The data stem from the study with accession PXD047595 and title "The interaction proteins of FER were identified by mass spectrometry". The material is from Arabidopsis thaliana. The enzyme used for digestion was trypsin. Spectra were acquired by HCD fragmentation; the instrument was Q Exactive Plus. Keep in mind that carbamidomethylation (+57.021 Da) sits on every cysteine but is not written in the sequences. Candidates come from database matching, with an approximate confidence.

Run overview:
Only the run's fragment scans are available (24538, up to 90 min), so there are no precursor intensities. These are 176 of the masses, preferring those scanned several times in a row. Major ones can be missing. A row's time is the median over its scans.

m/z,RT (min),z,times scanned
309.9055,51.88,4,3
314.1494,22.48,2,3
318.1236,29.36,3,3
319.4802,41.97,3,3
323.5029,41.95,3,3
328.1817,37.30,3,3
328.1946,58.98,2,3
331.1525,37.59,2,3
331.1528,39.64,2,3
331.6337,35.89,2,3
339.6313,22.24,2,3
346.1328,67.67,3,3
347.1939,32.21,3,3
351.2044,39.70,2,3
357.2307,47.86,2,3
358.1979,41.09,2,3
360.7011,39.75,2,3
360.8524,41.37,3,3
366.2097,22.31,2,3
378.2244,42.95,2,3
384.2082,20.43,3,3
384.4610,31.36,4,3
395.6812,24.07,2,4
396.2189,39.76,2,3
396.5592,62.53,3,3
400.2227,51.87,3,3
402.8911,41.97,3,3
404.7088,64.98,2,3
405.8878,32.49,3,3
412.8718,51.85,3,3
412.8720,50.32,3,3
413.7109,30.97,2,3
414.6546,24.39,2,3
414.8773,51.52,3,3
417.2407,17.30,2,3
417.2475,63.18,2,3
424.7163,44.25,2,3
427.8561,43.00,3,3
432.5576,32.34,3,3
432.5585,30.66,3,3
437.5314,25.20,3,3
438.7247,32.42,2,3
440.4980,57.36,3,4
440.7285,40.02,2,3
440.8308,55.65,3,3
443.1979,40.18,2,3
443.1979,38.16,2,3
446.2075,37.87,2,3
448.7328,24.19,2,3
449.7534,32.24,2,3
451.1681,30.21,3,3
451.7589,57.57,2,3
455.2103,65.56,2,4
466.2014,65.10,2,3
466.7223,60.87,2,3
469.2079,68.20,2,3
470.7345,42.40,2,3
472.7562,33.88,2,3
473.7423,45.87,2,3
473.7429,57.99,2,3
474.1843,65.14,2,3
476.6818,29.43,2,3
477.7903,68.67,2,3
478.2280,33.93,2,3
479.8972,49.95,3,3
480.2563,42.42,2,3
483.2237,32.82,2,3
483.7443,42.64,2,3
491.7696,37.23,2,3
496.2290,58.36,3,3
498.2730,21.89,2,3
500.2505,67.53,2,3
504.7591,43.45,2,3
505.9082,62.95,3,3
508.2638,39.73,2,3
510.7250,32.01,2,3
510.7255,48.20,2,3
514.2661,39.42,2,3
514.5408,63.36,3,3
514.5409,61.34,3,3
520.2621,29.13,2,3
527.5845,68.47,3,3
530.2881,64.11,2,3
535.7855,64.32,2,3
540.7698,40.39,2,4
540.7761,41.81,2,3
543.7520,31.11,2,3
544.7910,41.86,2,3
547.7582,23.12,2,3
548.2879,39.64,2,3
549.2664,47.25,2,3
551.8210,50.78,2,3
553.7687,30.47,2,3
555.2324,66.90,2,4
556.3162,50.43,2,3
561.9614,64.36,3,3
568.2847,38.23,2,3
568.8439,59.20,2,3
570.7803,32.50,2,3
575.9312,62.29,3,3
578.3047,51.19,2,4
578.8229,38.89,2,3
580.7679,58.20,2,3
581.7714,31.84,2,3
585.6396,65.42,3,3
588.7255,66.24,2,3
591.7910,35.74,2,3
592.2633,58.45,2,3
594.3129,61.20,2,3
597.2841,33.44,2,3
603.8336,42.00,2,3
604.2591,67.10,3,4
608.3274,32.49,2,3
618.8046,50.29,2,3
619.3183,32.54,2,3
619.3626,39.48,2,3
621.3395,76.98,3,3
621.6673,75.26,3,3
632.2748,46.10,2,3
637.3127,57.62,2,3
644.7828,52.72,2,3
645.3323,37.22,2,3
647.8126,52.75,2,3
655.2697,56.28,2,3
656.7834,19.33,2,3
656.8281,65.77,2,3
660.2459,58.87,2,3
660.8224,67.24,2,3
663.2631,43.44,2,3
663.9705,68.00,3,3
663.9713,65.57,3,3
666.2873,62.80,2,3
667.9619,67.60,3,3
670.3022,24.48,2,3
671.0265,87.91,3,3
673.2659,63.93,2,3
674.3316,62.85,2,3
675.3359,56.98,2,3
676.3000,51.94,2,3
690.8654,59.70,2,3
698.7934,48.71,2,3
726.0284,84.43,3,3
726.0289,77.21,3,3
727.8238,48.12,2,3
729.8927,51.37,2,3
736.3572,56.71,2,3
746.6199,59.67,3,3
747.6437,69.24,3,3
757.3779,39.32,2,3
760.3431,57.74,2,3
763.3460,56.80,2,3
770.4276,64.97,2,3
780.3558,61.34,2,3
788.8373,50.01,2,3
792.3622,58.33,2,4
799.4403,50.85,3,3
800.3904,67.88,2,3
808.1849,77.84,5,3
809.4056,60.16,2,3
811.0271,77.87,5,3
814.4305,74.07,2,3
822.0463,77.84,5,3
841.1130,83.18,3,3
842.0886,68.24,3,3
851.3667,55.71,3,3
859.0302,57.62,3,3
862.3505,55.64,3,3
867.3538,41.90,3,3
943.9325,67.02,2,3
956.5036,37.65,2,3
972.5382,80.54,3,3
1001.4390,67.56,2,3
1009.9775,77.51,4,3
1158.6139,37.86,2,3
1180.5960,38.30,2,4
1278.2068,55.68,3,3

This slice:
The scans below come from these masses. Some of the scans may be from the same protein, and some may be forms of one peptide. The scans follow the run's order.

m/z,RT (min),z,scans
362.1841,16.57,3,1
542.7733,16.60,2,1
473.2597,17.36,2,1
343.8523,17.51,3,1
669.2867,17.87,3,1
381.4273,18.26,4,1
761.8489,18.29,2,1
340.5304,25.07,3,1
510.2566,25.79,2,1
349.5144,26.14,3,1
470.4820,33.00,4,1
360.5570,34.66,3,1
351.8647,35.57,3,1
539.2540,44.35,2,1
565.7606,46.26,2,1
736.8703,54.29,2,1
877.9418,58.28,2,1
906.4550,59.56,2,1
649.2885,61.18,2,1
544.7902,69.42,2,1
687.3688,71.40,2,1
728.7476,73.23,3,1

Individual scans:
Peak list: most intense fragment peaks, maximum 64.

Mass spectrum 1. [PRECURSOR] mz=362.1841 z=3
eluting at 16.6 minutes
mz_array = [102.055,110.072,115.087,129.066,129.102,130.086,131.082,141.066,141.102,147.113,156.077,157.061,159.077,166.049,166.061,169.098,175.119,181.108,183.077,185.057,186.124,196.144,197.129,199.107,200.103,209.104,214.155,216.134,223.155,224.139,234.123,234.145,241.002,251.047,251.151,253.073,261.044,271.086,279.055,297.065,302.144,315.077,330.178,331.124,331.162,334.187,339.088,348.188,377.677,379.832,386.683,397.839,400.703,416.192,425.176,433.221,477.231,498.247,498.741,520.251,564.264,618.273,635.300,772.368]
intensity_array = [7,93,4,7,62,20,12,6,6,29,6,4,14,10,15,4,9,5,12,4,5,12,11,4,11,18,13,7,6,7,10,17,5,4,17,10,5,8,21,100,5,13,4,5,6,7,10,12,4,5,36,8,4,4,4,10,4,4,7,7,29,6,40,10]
Suggested sequence: AQIHASENSK - 0.99
From: Gamma carbonic anhydrase 2, mitochondrial (GAMMACA2, Q9C6B3)
Ion assignments: 102.06: immonium E | 110.07: immonium H | 129.10: y1-H2O | 130.09: y1-NH3 | 131.08: int AS-CO | 141.07: int AS-H2O | 147.11: y1 | 159.08: int AS | 181.11: int HA-CO | 183.08: b2-NH3 | 200.10: b2 | 209.10: int HA | 216.13: y2-H2O | 223.16: int IH-CO | 234.15: y2 | 251.15: int IH | 330.18: y3-H2O | 331.12: int SEN | 331.16: y3-NH3 | 348.19: y3 | 377.68: y7-H2O 2+ | 386.68: y7 2+ | 425.18: int HASE | 433.22: b4-NH3 | 477.23: y4 | 498.25: y9-H2O 2+ | 498.74: y9-NH3 2+ | 564.26: y5 | 618.27: y6-NH3 | 635.30: y6

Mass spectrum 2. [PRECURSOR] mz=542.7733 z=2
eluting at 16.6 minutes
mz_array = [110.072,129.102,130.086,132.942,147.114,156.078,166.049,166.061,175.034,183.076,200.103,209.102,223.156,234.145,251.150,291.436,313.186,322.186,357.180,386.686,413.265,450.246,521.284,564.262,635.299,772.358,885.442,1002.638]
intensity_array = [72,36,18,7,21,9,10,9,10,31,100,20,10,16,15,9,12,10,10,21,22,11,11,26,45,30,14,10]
The same neutral mass as scan 1, at another charge and at about the same time. Recurring here: scan 1's b2, y1, y2, y5, y6 and y7 2+.
Suggested sequence: AQIHASENSK - 0.99
From: Gamma carbonic anhydrase 2, mitochondrial (GAMMACA2, Q9C6B3)
Ion assignments: 110.07: immonium H | 129.10: y1-H2O | 130.09: y1-NH3 | 147.11: y1 | 183.08: b2-NH3 | 200.10: b2 | 209.10: int HA | 223.16: int IH-CO | 234.15: y2 | 251.15: int IH | 313.19: b3 | 322.19: int IHA | 386.69: y7 2+ | 450.25: b4 | 521.28: b5 | 564.26: y5 | 635.30: y6 | 772.36: y7 | 885.44: y8

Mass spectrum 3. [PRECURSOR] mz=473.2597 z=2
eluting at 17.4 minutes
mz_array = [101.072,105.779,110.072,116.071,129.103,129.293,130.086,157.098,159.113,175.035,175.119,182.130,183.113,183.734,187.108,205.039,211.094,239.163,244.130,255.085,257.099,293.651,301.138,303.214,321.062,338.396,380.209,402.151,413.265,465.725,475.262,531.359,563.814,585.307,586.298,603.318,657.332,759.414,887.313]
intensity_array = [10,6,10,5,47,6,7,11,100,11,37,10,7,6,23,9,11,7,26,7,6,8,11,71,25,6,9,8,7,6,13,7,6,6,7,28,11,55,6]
Suggested sequence: SVGVQGDKR - 0.99
From: GMP synthase [glutamine-hydrolyzing] (At1g63660, Q9CAD1)
Ion assignments: 101.07: immonium Q | 129.10: int VG-CO | 157.10: int VG | 159.11: a2 | 175.12: y1 | 187.11: b2 | 244.13: b3 | 293.65: y5-NH3 2+ | 303.21: y2 | 380.21: y7 2+ | 475.26: y4 | 585.31: y5-H2O | 586.30: y5-NH3 | 603.32: y5 | 759.41: y7

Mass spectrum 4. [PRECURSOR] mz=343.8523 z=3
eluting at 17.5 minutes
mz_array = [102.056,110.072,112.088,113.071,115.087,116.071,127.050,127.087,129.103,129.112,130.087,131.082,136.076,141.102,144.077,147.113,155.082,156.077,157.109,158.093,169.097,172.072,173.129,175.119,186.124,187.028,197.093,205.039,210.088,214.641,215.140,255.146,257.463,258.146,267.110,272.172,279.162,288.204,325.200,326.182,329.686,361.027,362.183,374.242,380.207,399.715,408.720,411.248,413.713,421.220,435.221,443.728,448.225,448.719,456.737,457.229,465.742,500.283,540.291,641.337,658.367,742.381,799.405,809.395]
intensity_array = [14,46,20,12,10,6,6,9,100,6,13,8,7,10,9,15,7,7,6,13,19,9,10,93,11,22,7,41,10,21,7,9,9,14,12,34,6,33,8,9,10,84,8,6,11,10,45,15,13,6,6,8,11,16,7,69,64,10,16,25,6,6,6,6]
Suggested sequence: VNGTTERPR - 0.99
From: Large ribosomal subunit protein uL18c (RPL18, Q9SX68)
Ion assignments: 102.06: immonium E | 112.09: immonium R-NH3 | 129.11: immonium R | 144.08: int NG-CO | 157.11: y1-H2O | 158.09: y1-NH3 | 172.07: int NG | 175.12: y1 | 186.12: a2 | 197.09: b2-NH3 | 214.64: y3 2+ | 255.15: y2-NH3 | 272.17: y2 | 279.16: y4 2+ | 329.69: y5 2+ | 380.21: y6 2+ | 399.72: y7-H2O 2+ | 408.72: y7 2+ | 411.25: y3-NH3 | 456.74: y8-H2O 2+ | 457.23: y8-NH3 2+ | 465.74: y8 2+ | 540.29: y4-NH3 | 641.34: y5-NH3 | 658.37: y5 | 742.38: y6-NH3 | 799.41: y7-NH3

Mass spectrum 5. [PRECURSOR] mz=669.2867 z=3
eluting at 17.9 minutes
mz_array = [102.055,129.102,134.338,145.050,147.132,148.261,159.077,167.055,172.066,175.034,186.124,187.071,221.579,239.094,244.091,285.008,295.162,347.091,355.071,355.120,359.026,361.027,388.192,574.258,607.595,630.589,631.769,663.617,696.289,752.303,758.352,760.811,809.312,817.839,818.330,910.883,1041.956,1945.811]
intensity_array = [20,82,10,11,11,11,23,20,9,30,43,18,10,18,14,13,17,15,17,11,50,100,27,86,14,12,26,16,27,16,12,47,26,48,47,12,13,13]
Suggested sequence: GEGKNEEDGGEEGESGNRR - 0.99
From: 23.6 kDa heat shock protein, mitochondrial (HSP23.6, Q96331)
Ion assignments: 102.06: immonium E | 159.08: a2 | 186.12: int GK | 187.07: b2 | 244.09: b3 | 295.16: y5 2+ | 388.19: y7 2+ | 574.26: y11 2+ | 631.77: y12 2+ | 663.62: parent-NH3 3+ | 696.29: y13 2+ | 752.30: y14-NH3 2+ | 758.35: y7-NH3 | 760.81: y14 2+ | 809.31: y15-NH3 2+ | 817.84: y15 2+

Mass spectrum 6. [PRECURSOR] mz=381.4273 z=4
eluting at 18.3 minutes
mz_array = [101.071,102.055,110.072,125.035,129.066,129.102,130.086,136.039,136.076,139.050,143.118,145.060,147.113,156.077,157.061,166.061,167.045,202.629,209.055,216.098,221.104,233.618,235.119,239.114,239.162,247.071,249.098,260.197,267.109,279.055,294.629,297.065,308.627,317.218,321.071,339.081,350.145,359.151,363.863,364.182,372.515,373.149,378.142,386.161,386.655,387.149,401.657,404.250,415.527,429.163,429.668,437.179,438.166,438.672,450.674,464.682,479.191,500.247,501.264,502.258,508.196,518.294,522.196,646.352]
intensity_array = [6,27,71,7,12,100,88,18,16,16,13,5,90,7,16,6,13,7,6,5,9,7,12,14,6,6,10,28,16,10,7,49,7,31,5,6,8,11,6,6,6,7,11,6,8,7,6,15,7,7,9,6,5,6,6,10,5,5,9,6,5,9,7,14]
Suggested sequence: NEEEHTHGANSGLK - 0.90
From: L-ascorbate peroxidase 3 (APX3, Q42564)
Ion assignments: 102.06: immonium E | 110.07: immonium H | 129.10: y1-H2O | 130.09: y1-NH3 | 147.11: y1 | 202.63: y4 2+ | 216.10: a2 | 260.20: y2 | 317.22: y3 | 404.25: y4 | 501.26: y5-NH3 | 502.26: y10-H2O 2+ | 518.29: y5 | 646.35: y7

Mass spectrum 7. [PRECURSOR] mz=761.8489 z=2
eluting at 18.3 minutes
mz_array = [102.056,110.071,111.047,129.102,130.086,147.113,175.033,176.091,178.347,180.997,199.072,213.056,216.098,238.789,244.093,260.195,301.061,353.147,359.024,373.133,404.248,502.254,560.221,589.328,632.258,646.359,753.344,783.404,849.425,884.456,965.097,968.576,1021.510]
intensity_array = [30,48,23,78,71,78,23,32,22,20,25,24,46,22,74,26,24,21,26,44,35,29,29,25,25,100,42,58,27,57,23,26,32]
Same neutral mass as scan 6, at another charge and at about the same time. Shared peaks include scan 6's y1, y2, y4 and y7.
Suggested sequence: NEEEHTHGANSGLK - 0.99
From: L-ascorbate peroxidase 3 (APX3, Q42564)
Ion assignments: 102.06: immonium E | 110.07: immonium H | 129.10: y1-H2O | 130.09: y1-NH3 | 147.11: y1 | 216.10: a2 | 244.09: b2 | 260.20: y2 | 373.13: b3 | 404.25: y4 | 502.25: y10-H2O 2+ | 560.22: b10 2+ | 589.33: y6 | 632.26: b12 2+ | 646.36: y7 | 753.34: parent-NH3 2+ | 783.40: y8 | 884.46: y9 | 1021.51: y10

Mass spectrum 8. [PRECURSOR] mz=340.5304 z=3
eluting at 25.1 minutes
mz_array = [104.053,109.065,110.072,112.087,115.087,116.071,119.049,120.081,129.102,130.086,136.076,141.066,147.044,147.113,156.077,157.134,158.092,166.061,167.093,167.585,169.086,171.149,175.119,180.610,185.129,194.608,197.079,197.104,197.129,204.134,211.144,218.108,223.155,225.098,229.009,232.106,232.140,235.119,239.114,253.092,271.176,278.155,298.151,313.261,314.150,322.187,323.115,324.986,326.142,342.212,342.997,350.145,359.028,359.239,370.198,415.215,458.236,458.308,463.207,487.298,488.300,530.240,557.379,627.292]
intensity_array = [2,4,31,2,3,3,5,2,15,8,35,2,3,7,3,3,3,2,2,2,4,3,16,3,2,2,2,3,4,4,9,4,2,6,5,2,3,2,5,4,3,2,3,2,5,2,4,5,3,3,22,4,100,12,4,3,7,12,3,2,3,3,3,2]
Suggested sequence: THSHVVALR - 0.99
From: GMP synthase [glutamine-hydrolyzing] (At1g63660, Q9CAD1)
Ion assignments: 110.07: immonium H | 112.09: immonium R-NH3 | 158.09: y1-NH3 | 175.12: y1 | 232.11: b4 2+ | 239.11: b2 | 271.18: y2-NH3 | 298.15: a3 | 326.14: b3 | 342.21: y3-NH3 | 359.24: y3 | 458.31: y4 | 463.21: b4 | 557.38: y5

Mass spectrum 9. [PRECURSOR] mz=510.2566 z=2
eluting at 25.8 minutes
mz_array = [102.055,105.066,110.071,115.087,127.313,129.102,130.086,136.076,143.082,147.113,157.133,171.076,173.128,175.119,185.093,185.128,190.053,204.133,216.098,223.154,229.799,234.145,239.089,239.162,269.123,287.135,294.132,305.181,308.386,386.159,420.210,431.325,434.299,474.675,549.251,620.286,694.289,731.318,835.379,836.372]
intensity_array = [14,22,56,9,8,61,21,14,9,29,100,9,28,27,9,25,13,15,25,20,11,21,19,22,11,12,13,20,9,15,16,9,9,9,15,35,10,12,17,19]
Suggested sequence: ALSQAEDASK - 0.90
From: WEB family protein At5g16730, chloroplastic (At5g16730, Q9LFE4)
Ion assignments: 102.06: immonium E | 129.10: y1-H2O | 130.09: y1-NH3 | 147.11: y1 | 157.13: a2 | 185.13: b2 | 234.15: y2 | 269.12: int SQA-H2O | 287.14: int SQA | 305.18: y3 | 420.21: y4 | 549.25: y5 | 620.29: y6 | 731.32: y7-NH3 | 835.38: y8

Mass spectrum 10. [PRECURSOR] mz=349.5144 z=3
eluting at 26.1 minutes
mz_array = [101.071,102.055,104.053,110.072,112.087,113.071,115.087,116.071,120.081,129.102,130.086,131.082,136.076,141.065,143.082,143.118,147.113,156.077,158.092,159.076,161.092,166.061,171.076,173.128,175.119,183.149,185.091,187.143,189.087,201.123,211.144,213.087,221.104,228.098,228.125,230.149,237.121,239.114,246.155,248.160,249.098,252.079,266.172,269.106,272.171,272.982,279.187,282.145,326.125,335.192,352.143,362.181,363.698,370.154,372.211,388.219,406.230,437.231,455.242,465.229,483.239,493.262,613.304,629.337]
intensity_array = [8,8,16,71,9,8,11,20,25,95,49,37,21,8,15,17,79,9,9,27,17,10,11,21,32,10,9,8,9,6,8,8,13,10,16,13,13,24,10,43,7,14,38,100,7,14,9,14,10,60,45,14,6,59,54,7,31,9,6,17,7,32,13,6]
Suggested sequence: MHTLASASTK - 0.99
From: Large ribosomal subunit protein uL18c (RPL18, Q9SX68)
Ion assignments: 104.05: immonium M | 110.07: immonium H | 116.07: y2-NH3 2+ | 129.10: y1-H2O | 130.09: y1-NH3 | 131.08: int AS-CO | 141.07: int AS-H2O | 147.11: y1 | 159.08: int AS | 161.09: int ST-CO | 171.08: int ST-H2O | 189.09: int ST | 221.10: int HT-H2O | 230.15: y2-H2O | 239.11: int HT | 248.16: y2 | 269.11: b2 | 335.19: y3 | 352.14: b3-H2O | 370.15: b3 | 388.22: y4-H2O | 406.23: y4 | 455.24: a4 | 465.23: b4-H2O | 483.24: b4 | 493.26: y5

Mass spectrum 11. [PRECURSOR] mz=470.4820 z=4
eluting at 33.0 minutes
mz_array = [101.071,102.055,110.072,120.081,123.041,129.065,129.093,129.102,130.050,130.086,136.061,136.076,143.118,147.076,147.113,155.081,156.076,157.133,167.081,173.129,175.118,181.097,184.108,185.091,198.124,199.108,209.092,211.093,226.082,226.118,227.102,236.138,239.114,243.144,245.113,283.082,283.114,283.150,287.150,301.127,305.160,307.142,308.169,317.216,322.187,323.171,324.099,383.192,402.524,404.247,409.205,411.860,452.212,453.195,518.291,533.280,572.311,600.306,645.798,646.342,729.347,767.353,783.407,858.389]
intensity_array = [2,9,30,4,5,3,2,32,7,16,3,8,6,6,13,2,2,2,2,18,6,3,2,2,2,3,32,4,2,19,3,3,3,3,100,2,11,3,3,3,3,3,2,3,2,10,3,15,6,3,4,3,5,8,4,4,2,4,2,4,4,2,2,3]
Against scan 7, this peptide measures about 356.22 Da heavier. Recurring here: that scan's y1, y4 and y8. Shifted by that mass: that scan's b2 to 600.31 (b5 here), b3 to 729.35 (b6 here).
Suggested sequence: SIRNEEEHTHGANSGLK - 0.99
From: L-ascorbate peroxidase 3 (APX3, Q42564)
Ion assignments: 102.06: immonium E | 110.07: immonium H | 129.10: y1-H2O | 130.09: y1-NH3 | 147.11: y1 | 173.13: a2 | 236.14: b4 2+ | 317.22: y3 | 404.25: y4 | 411.86: b10 3+ | 518.29: y5 | 572.31: y6-NH3 | 600.31: b5 | 645.80: b11 2+ | 646.34: y7 | 729.35: b6 | 783.41: y8 | 858.39: b7

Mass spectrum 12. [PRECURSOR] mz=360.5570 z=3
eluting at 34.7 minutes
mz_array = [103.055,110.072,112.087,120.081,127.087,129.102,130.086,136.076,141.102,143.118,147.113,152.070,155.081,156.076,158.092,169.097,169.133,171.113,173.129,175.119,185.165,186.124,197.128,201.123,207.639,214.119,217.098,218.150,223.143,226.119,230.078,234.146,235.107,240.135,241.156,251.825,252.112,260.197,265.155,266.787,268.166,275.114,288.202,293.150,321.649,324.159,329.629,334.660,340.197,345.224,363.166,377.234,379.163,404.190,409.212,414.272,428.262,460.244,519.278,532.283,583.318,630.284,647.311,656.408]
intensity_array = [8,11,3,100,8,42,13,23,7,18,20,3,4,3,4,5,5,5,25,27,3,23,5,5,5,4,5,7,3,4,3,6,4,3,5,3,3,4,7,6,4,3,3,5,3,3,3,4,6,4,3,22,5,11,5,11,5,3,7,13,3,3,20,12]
Suggested sequence: NVLPGGKPVAK - 0.99
From: Gamma carbonic anhydrase 2, mitochondrial (GAMMACA2, Q9C6B3)
Ion assignments: 129.10: y1-H2O | 130.09: y1-NH3 | 147.11: y1 | 186.12: a2 | 201.12: y2-NH3 | 207.64: y4 2+ | 214.12: b2 | 218.15: y2 | 251.83: y8 3+ | 268.17: int LPG | 340.20: int PGGK | 377.23: y8 2+ | 414.27: y4 | 656.41: y7

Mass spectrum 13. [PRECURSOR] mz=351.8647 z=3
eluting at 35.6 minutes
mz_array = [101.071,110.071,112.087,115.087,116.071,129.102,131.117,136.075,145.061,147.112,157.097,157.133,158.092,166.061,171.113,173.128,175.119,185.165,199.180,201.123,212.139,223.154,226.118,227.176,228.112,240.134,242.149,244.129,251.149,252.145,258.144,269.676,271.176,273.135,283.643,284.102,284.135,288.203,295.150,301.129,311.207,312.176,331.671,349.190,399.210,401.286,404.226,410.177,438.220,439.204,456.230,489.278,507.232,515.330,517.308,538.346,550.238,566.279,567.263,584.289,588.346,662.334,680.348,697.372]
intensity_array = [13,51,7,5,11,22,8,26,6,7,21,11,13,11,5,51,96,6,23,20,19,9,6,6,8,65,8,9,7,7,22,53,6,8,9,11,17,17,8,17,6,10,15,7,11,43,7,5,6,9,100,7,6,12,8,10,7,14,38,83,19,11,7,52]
Suggested sequence: VGSLLQGSHR - 0.99
From: Gamma carbonic anhydrase 2, mitochondrial (GAMMACA2, Q9C6B3)
Ion assignments: 101.07: immonium Q | 110.07: immonium H | 112.09: immonium R-NH3 | 129.10: a2 | 145.06: int GS | 157.10: b2 | 158.09: y1-NH3 | 173.13: int SL-CO | 175.12: y1 | 199.18: int LL-CO | 201.12: int SL | 226.12: b3-H2O | 227.18: int LL | 240.13: int GSL-H2O | 242.15: int LQ | 244.13: b3 | 258.14: int GSL | 283.64: y5-H2O 2+ | 284.14: y5-NH3 2+ | 295.15: y2-NH3 | 312.18: y2 | 349.19: y6 2+ | 399.21: y3 | 410.18: int QGSH | 438.22: y4-H2O | 439.20: y4-NH3 | 456.23: y4 | 566.28: y5-H2O | 567.26: y5-NH3 | 584.29: y5 | 680.35: y6-NH3 | 697.37: y6

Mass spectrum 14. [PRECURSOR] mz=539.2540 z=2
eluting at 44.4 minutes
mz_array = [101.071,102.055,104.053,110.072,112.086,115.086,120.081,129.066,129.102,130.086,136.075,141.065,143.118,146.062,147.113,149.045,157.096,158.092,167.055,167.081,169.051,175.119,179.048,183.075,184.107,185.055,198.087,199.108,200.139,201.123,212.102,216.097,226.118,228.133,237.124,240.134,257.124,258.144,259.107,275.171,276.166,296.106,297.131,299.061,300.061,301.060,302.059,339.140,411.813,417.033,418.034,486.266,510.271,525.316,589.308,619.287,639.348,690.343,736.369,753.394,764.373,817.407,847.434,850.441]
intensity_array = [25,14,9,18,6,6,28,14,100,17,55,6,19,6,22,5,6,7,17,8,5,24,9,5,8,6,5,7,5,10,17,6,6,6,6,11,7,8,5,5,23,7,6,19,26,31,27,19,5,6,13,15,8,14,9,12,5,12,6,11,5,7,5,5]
Suggested sequence: AGQMADLDTR - 0.98
From: Myosin-8 (XI-B, F4I460) (or a close relative)
Ion assignments: 101.07: a2 | 104.05: immonium M | 112.09: immonium R-NH3 | 129.07: b2 | 158.09: y1-NH3 | 175.12: y1 | 257.12: b3 | 276.17: y2 | 486.27: y4-H2O | 690.34: y6

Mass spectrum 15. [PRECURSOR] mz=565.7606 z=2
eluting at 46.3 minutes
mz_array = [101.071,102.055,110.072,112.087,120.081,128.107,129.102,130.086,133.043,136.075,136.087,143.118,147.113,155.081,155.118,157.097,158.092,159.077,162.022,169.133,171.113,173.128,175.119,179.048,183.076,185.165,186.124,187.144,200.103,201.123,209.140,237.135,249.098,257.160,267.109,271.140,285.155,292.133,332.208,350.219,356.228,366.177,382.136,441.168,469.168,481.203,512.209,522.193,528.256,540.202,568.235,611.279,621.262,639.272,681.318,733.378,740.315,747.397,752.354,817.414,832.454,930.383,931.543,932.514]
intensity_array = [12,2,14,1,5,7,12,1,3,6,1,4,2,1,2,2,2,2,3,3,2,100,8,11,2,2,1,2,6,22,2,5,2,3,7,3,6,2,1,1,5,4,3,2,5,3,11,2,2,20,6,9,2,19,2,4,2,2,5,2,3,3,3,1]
Suggested sequence: TVASDEHVIC - 0.55
From: GMP synthase [glutamine-hydrolyzing] (At1g63660, Q9CAD1), if the peptide is right
Ion assignments: 102.06: immonium E | 110.07: immonium H | 133.04: immonium C(cam) | 173.13: a2 | 179.05: y1 | 201.12: b2 | 292.13: y2 | 350.22: int HVI | 366.18: int EHV | 382.14: int DEH | 469.17: int SDEH | 481.20: int DEHV | 528.26: y4 | 740.32: b7 | 930.38: y8

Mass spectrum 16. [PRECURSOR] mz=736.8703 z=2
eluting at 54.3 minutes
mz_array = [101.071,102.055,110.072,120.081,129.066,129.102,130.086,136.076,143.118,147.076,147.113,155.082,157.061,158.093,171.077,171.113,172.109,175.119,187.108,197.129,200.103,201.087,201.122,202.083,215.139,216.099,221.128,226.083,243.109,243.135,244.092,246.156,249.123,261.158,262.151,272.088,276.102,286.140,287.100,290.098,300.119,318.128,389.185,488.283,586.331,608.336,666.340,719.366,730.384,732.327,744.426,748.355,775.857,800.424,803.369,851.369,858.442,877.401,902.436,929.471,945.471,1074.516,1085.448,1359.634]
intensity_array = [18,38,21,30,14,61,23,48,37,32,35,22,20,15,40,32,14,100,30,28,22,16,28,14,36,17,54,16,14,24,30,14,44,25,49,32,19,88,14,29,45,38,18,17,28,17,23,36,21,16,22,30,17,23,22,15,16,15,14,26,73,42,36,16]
Suggested sequence: IGDLESQNQELAR - 0.99
From: Peroxisomal and mitochondrial division factor 2 (PMD2, Q9SHJ6)
Ion assignments: 101.07: immonium Q | 102.06: immonium E | 143.12: a2 | 158.09: y1-NH3 | 171.11: b2 | 175.12: y1 | 246.16: y2 | 286.14: b3 | 488.28: y4 | 730.38: y6 | 858.44: y7 | 945.47: y8 | 1074.52: y9

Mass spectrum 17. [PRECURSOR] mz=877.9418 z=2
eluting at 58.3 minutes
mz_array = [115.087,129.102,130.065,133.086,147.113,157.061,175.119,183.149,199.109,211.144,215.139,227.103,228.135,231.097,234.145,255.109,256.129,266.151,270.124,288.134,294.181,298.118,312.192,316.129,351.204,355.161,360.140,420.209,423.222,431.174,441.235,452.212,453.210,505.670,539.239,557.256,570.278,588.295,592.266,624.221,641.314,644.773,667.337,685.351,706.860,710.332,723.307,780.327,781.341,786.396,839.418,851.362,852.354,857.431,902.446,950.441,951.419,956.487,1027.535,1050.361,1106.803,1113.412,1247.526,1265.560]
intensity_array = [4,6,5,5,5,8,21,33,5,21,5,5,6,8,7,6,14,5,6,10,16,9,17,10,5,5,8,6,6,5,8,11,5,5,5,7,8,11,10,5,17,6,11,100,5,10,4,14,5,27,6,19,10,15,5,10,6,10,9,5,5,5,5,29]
Suggested sequence: SAPITEEAVATPPAADSK - 0.99
From: Elongation factor 1-delta 1 (At1g30230, P48006)
Ion assignments: 129.10: y1-H2O | 147.11: y1 | 228.14: a3 | 234.15: y2 | 256.13: b3 | 266.15: int PPA | 294.18: int PIT-H2O | 312.19: int PIT | 351.20: b4-H2O | 355.16: int PAAD | 360.14: int TEE | 420.21: y4 | 431.17: int TEEA | 441.24: int PITE | 452.21: int PPAAD | 570.28: y6-H2O | 588.30: y6 | 641.31: int PITEEA | 667.34: y7-H2O | 685.35: y7 | 710.33: b7-H2O | 786.40: y8 | 839.42: y9-H2O | 857.43: y9 | 956.49: y10 | 1027.54: y11

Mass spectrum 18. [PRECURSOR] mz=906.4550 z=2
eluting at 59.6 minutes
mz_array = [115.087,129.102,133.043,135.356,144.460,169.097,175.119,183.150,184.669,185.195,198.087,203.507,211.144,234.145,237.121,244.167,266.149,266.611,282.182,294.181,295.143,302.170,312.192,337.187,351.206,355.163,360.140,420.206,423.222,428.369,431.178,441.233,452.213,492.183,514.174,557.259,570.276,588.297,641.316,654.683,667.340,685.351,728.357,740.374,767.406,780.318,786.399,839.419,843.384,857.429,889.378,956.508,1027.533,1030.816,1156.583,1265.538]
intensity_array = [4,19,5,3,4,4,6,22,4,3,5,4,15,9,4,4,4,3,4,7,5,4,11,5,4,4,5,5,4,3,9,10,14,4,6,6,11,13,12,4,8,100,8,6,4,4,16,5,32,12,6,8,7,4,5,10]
Against scan 17, the neutral mass is about 57.03 Da heavier. Shared peaks include scan 17's y2, y4, y6, y7, y8, y9, y10 and y11.
Suggested sequence: GSAPITEEAVATPPAADSK - 0.99
From: Elongation factor 1-delta 1 (At1g30230, P48006)
Ion assignments: 129.10: y1-H2O | 169.10: int AP | 183.15: int PI-CO | 198.09: b3-H2O | 211.14: int PI | 234.15: y2 | 266.15: int PPA | 282.18: int API | 294.18: int PIT-H2O | 295.14: b4-H2O | 312.19: int PIT | 337.19: int PPAA | 355.16: int PAAD | 360.14: int TEE | 420.21: y4 | 431.18: int TEEA | 441.23: int PITE | 452.21: int PPAAD | 570.28: y12-NH3 2+ | 588.30: y6 | 641.32: int PITEEA | 667.34: y7-H2O | 685.35: y7 | 786.40: y8 | 839.42: y9-H2O | 857.43: y9 | 956.51: y10 | 1027.53: y11 | 1156.58: y12

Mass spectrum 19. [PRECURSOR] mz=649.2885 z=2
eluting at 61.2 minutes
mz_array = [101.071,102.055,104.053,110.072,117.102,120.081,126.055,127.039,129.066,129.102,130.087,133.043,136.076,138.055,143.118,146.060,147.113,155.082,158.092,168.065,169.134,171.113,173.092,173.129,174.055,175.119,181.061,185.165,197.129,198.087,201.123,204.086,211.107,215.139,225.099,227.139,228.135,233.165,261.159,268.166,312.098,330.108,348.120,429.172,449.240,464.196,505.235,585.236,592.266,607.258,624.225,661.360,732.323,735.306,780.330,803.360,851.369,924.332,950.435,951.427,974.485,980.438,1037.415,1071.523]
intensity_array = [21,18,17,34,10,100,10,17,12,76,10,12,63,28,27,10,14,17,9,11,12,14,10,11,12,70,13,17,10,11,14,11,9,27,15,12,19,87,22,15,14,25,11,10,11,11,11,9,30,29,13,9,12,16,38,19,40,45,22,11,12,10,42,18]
Suggested sequence: FILGNECCER - 0.75
From: Protein NRT1/ PTR FAMILY 8.1 (NPF8.1, Q9M390) (or a close relative), if the peptide is right
Ion assignments: 102.06: immonium E | 120.08: immonium F | 133.04: immonium C(cam) | 158.09: y1-NH3 | 175.12: y1 | 233.17: a2 | 261.16: b2 | 464.20: y3 | 624.23: y4 | 924.33: y7 | 1037.42: y8

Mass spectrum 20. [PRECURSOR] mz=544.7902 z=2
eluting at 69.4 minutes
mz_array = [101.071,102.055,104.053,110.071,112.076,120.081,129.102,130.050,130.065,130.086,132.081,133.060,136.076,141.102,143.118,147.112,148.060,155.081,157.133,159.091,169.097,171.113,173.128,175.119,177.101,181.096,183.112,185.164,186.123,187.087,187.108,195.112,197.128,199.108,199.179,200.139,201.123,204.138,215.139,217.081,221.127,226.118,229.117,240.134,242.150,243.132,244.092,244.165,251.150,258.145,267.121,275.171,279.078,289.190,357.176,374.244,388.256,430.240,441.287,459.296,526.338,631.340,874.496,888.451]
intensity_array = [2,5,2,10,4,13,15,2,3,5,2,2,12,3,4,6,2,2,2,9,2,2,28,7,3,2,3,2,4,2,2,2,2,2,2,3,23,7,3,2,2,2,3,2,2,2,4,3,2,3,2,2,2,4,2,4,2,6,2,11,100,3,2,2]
Suggested sequence: SLAWNELQK - 0.99
From: Galactolipid galactosyltransferase SFR2, chloroplastic (SFR2, Q93Y07)
Ion assignments: 101.07: immonium Q | 102.06: immonium E | 129.10: y1-H2O | 130.09: y1-NH3 | 147.11: y1 | 159.09: immonium W | 173.13: a2 | 183.11: b2-H2O | 201.12: b2 | 244.17: a3 | 258.15: y2-NH3 | 275.17: y2 | 357.18: int NEL | 388.26: y3 | 631.34: y5 | 888.45: y7

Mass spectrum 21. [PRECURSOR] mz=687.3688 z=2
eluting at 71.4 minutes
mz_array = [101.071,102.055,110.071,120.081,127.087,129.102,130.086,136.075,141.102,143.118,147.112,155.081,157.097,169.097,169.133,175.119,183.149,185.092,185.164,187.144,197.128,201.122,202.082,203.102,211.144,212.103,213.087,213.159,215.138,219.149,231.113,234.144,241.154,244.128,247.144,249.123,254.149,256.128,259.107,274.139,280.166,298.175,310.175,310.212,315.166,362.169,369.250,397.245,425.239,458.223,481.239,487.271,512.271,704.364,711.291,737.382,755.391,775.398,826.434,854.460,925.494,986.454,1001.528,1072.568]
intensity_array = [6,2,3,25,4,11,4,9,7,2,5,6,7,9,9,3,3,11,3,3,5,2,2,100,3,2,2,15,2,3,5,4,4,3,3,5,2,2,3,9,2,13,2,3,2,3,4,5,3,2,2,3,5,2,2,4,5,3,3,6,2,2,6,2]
Suggested sequence: SPLVDKDVFVAPS - 0.99
From: Gamma carbonic anhydrase 2, mitochondrial (GAMMACA2, Q9C6B3)
Ion assignments: 120.08: immonium F | 141.10: int AP-CO | 157.10: a2 | 169.10: int AP | 183.15: int PL-CO | 185.09: b2 | 185.16: int LV-CO | 203.10: y2 | 211.14: int PL | 213.16: int LV | 219.15: int VF-CO | 244.13: int DK | 247.14: int VF | 256.13: y3-H2O | 274.14: y3 | 280.17: b3-H2O | 298.18: b3 | 310.21: int PLV | 362.17: int DVF | 369.25: a4 | 397.25: b4 | 425.24: int PLVD | 458.22: int VDKD | 512.27: b5 | 737.38: b7-H2O | 755.39: b7 | 854.46: b8 | 1001.53: b9

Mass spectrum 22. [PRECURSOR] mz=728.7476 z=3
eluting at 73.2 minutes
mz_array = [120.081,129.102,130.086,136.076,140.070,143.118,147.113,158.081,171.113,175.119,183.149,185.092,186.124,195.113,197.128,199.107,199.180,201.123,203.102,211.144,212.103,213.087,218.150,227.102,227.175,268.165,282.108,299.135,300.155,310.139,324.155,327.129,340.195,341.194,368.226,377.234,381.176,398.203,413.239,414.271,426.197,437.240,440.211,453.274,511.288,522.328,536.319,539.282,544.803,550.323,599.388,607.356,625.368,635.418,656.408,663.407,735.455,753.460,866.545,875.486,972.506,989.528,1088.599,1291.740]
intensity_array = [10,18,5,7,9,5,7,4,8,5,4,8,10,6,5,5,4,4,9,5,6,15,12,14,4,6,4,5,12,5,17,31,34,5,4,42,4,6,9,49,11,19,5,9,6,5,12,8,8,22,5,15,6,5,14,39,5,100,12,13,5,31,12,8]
Compared with scan 12, the neutral mass is about 1104.57 Da heavier. Shared peaks include scan 12's y1, y2, y4, y7 and y8 2+.
Suggested sequence: ETPPELILPDNVLPGGKPVAK - 0.90
From: Gamma carbonic anhydrase 2, mitochondrial (GAMMACA2, Q9C6B3)
Ion assignments: 129.10: y1-H2O | 130.09: y1-NH3 | 147.11: y1 | 201.12: y2-NH3 | 203.10: a2 | 212.10: int PGG | 213.09: b2-H2O | 218.15: y2 | 268.17: int LPG | 300.16: a3 | 310.14: b3-H2O | 324.16: int PPE | 327.13: int PDN | 340.20: int PGGK | 377.23: y8 2+ | 414.27: y4 | 426.20: int PDNV | 437.24: int PPEL | 440.21: int LPDN | 536.32: int PGGKPV | 539.28: int PDNVL | 550.32: int PPELI | 599.39: y6 | 656.41: y7 | 663.41: int PPELIL | 753.46: y8 | 866.55: y9 | 875.49: b8-H2O | 1291.74: y13

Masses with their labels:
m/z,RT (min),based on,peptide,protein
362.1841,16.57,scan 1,AQIHASENSK,GAMMACA2
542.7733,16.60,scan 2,AQIHASENSK,GAMMACA2
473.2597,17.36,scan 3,SVGVQGDKR,GMP synthase [glutamine-hydrolyzing] (Q9CAD1)
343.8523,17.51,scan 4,VNGTTERPR,RPL18
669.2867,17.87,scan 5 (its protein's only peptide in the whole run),GEGKNEEDGGEEGESGNRR,HSP23.6 (rests on one peptide)
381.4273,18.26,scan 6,NEEEHTHGANSGLK,APX3
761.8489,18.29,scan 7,NEEEHTHGANSGLK,APX3
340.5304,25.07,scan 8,THSHVVALR,GMP synthase [glutamine-hydrolyzing] (Q9CAD1)
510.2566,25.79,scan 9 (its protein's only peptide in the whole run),ALSQAEDASK,At5g16730 (rests on one peptide)
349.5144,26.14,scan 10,MHTLASASTK,RPL18
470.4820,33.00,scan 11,SIRNEEEHTHGANSGLK,APX3
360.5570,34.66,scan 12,NVLPGGKPVAK,GAMMACA2
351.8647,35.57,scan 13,VGSLLQGSHR,GAMMACA2
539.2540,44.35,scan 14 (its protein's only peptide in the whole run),AGQMADLDTR,XI-B (or a close relative) (rests on one peptide)
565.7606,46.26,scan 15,TVASDEHVIC (uncertain),"GMP synthase [glutamine-hydrolyzing] (Q9CAD1), if the peptide is right"
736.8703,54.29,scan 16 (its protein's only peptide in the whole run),IGDLESQNQELAR,PMD2 (rests on one peptide)
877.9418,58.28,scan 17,SAPITEEAVATPPAADSK,At1g30230
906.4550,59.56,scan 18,GSAPITEEAVATPPAADSK,At1g30230
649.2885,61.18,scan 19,FILGNECCER (uncertain),"NPF8.1 (or a close relative), if the peptide is right"
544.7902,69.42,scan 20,SLAWNELQK,SFR2
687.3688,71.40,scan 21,SPLVDKDVFVAPS,GAMMACA2
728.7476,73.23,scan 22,ETPPELILPDNVLPGGKPVAK,GAMMACA2

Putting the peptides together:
- Scans 1, 2, 12, 13, 21 and 22: 5 peptides of Gamma carbonic anhydrase 2, mitochondrial (GAMMACA2, Q9C6B3). These scans cover residues 25-34, 52-64, 211-220 and 251-271 of its 278 residues.
- Scans 3 and 8: 2 peptides of GMP synthase [glutamine-hydrolyzing] (At1g63660, Q9CAD1). These scans cover residues 465-482 of its 534 residues. Scan 15 may belong here too.
- Scans 4 and 10: 2 peptides of Large ribosomal subunit protein uL18c (RPL18, Q9SX68). These scans cover residues 68-76 and 96-105 of its 170 residues.
- Scans 6, 7 and 11: 2 peptides of L-ascorbate peroxidase 3 (APX3, Q42564). These scans cover residues 57-73 of its 287 residues.
- Scans 17 and 18: 2 peptides of Elongation factor 1-delta 1 (At1g30230, P48006). These scans cover residues 80-98 of its 231 residues.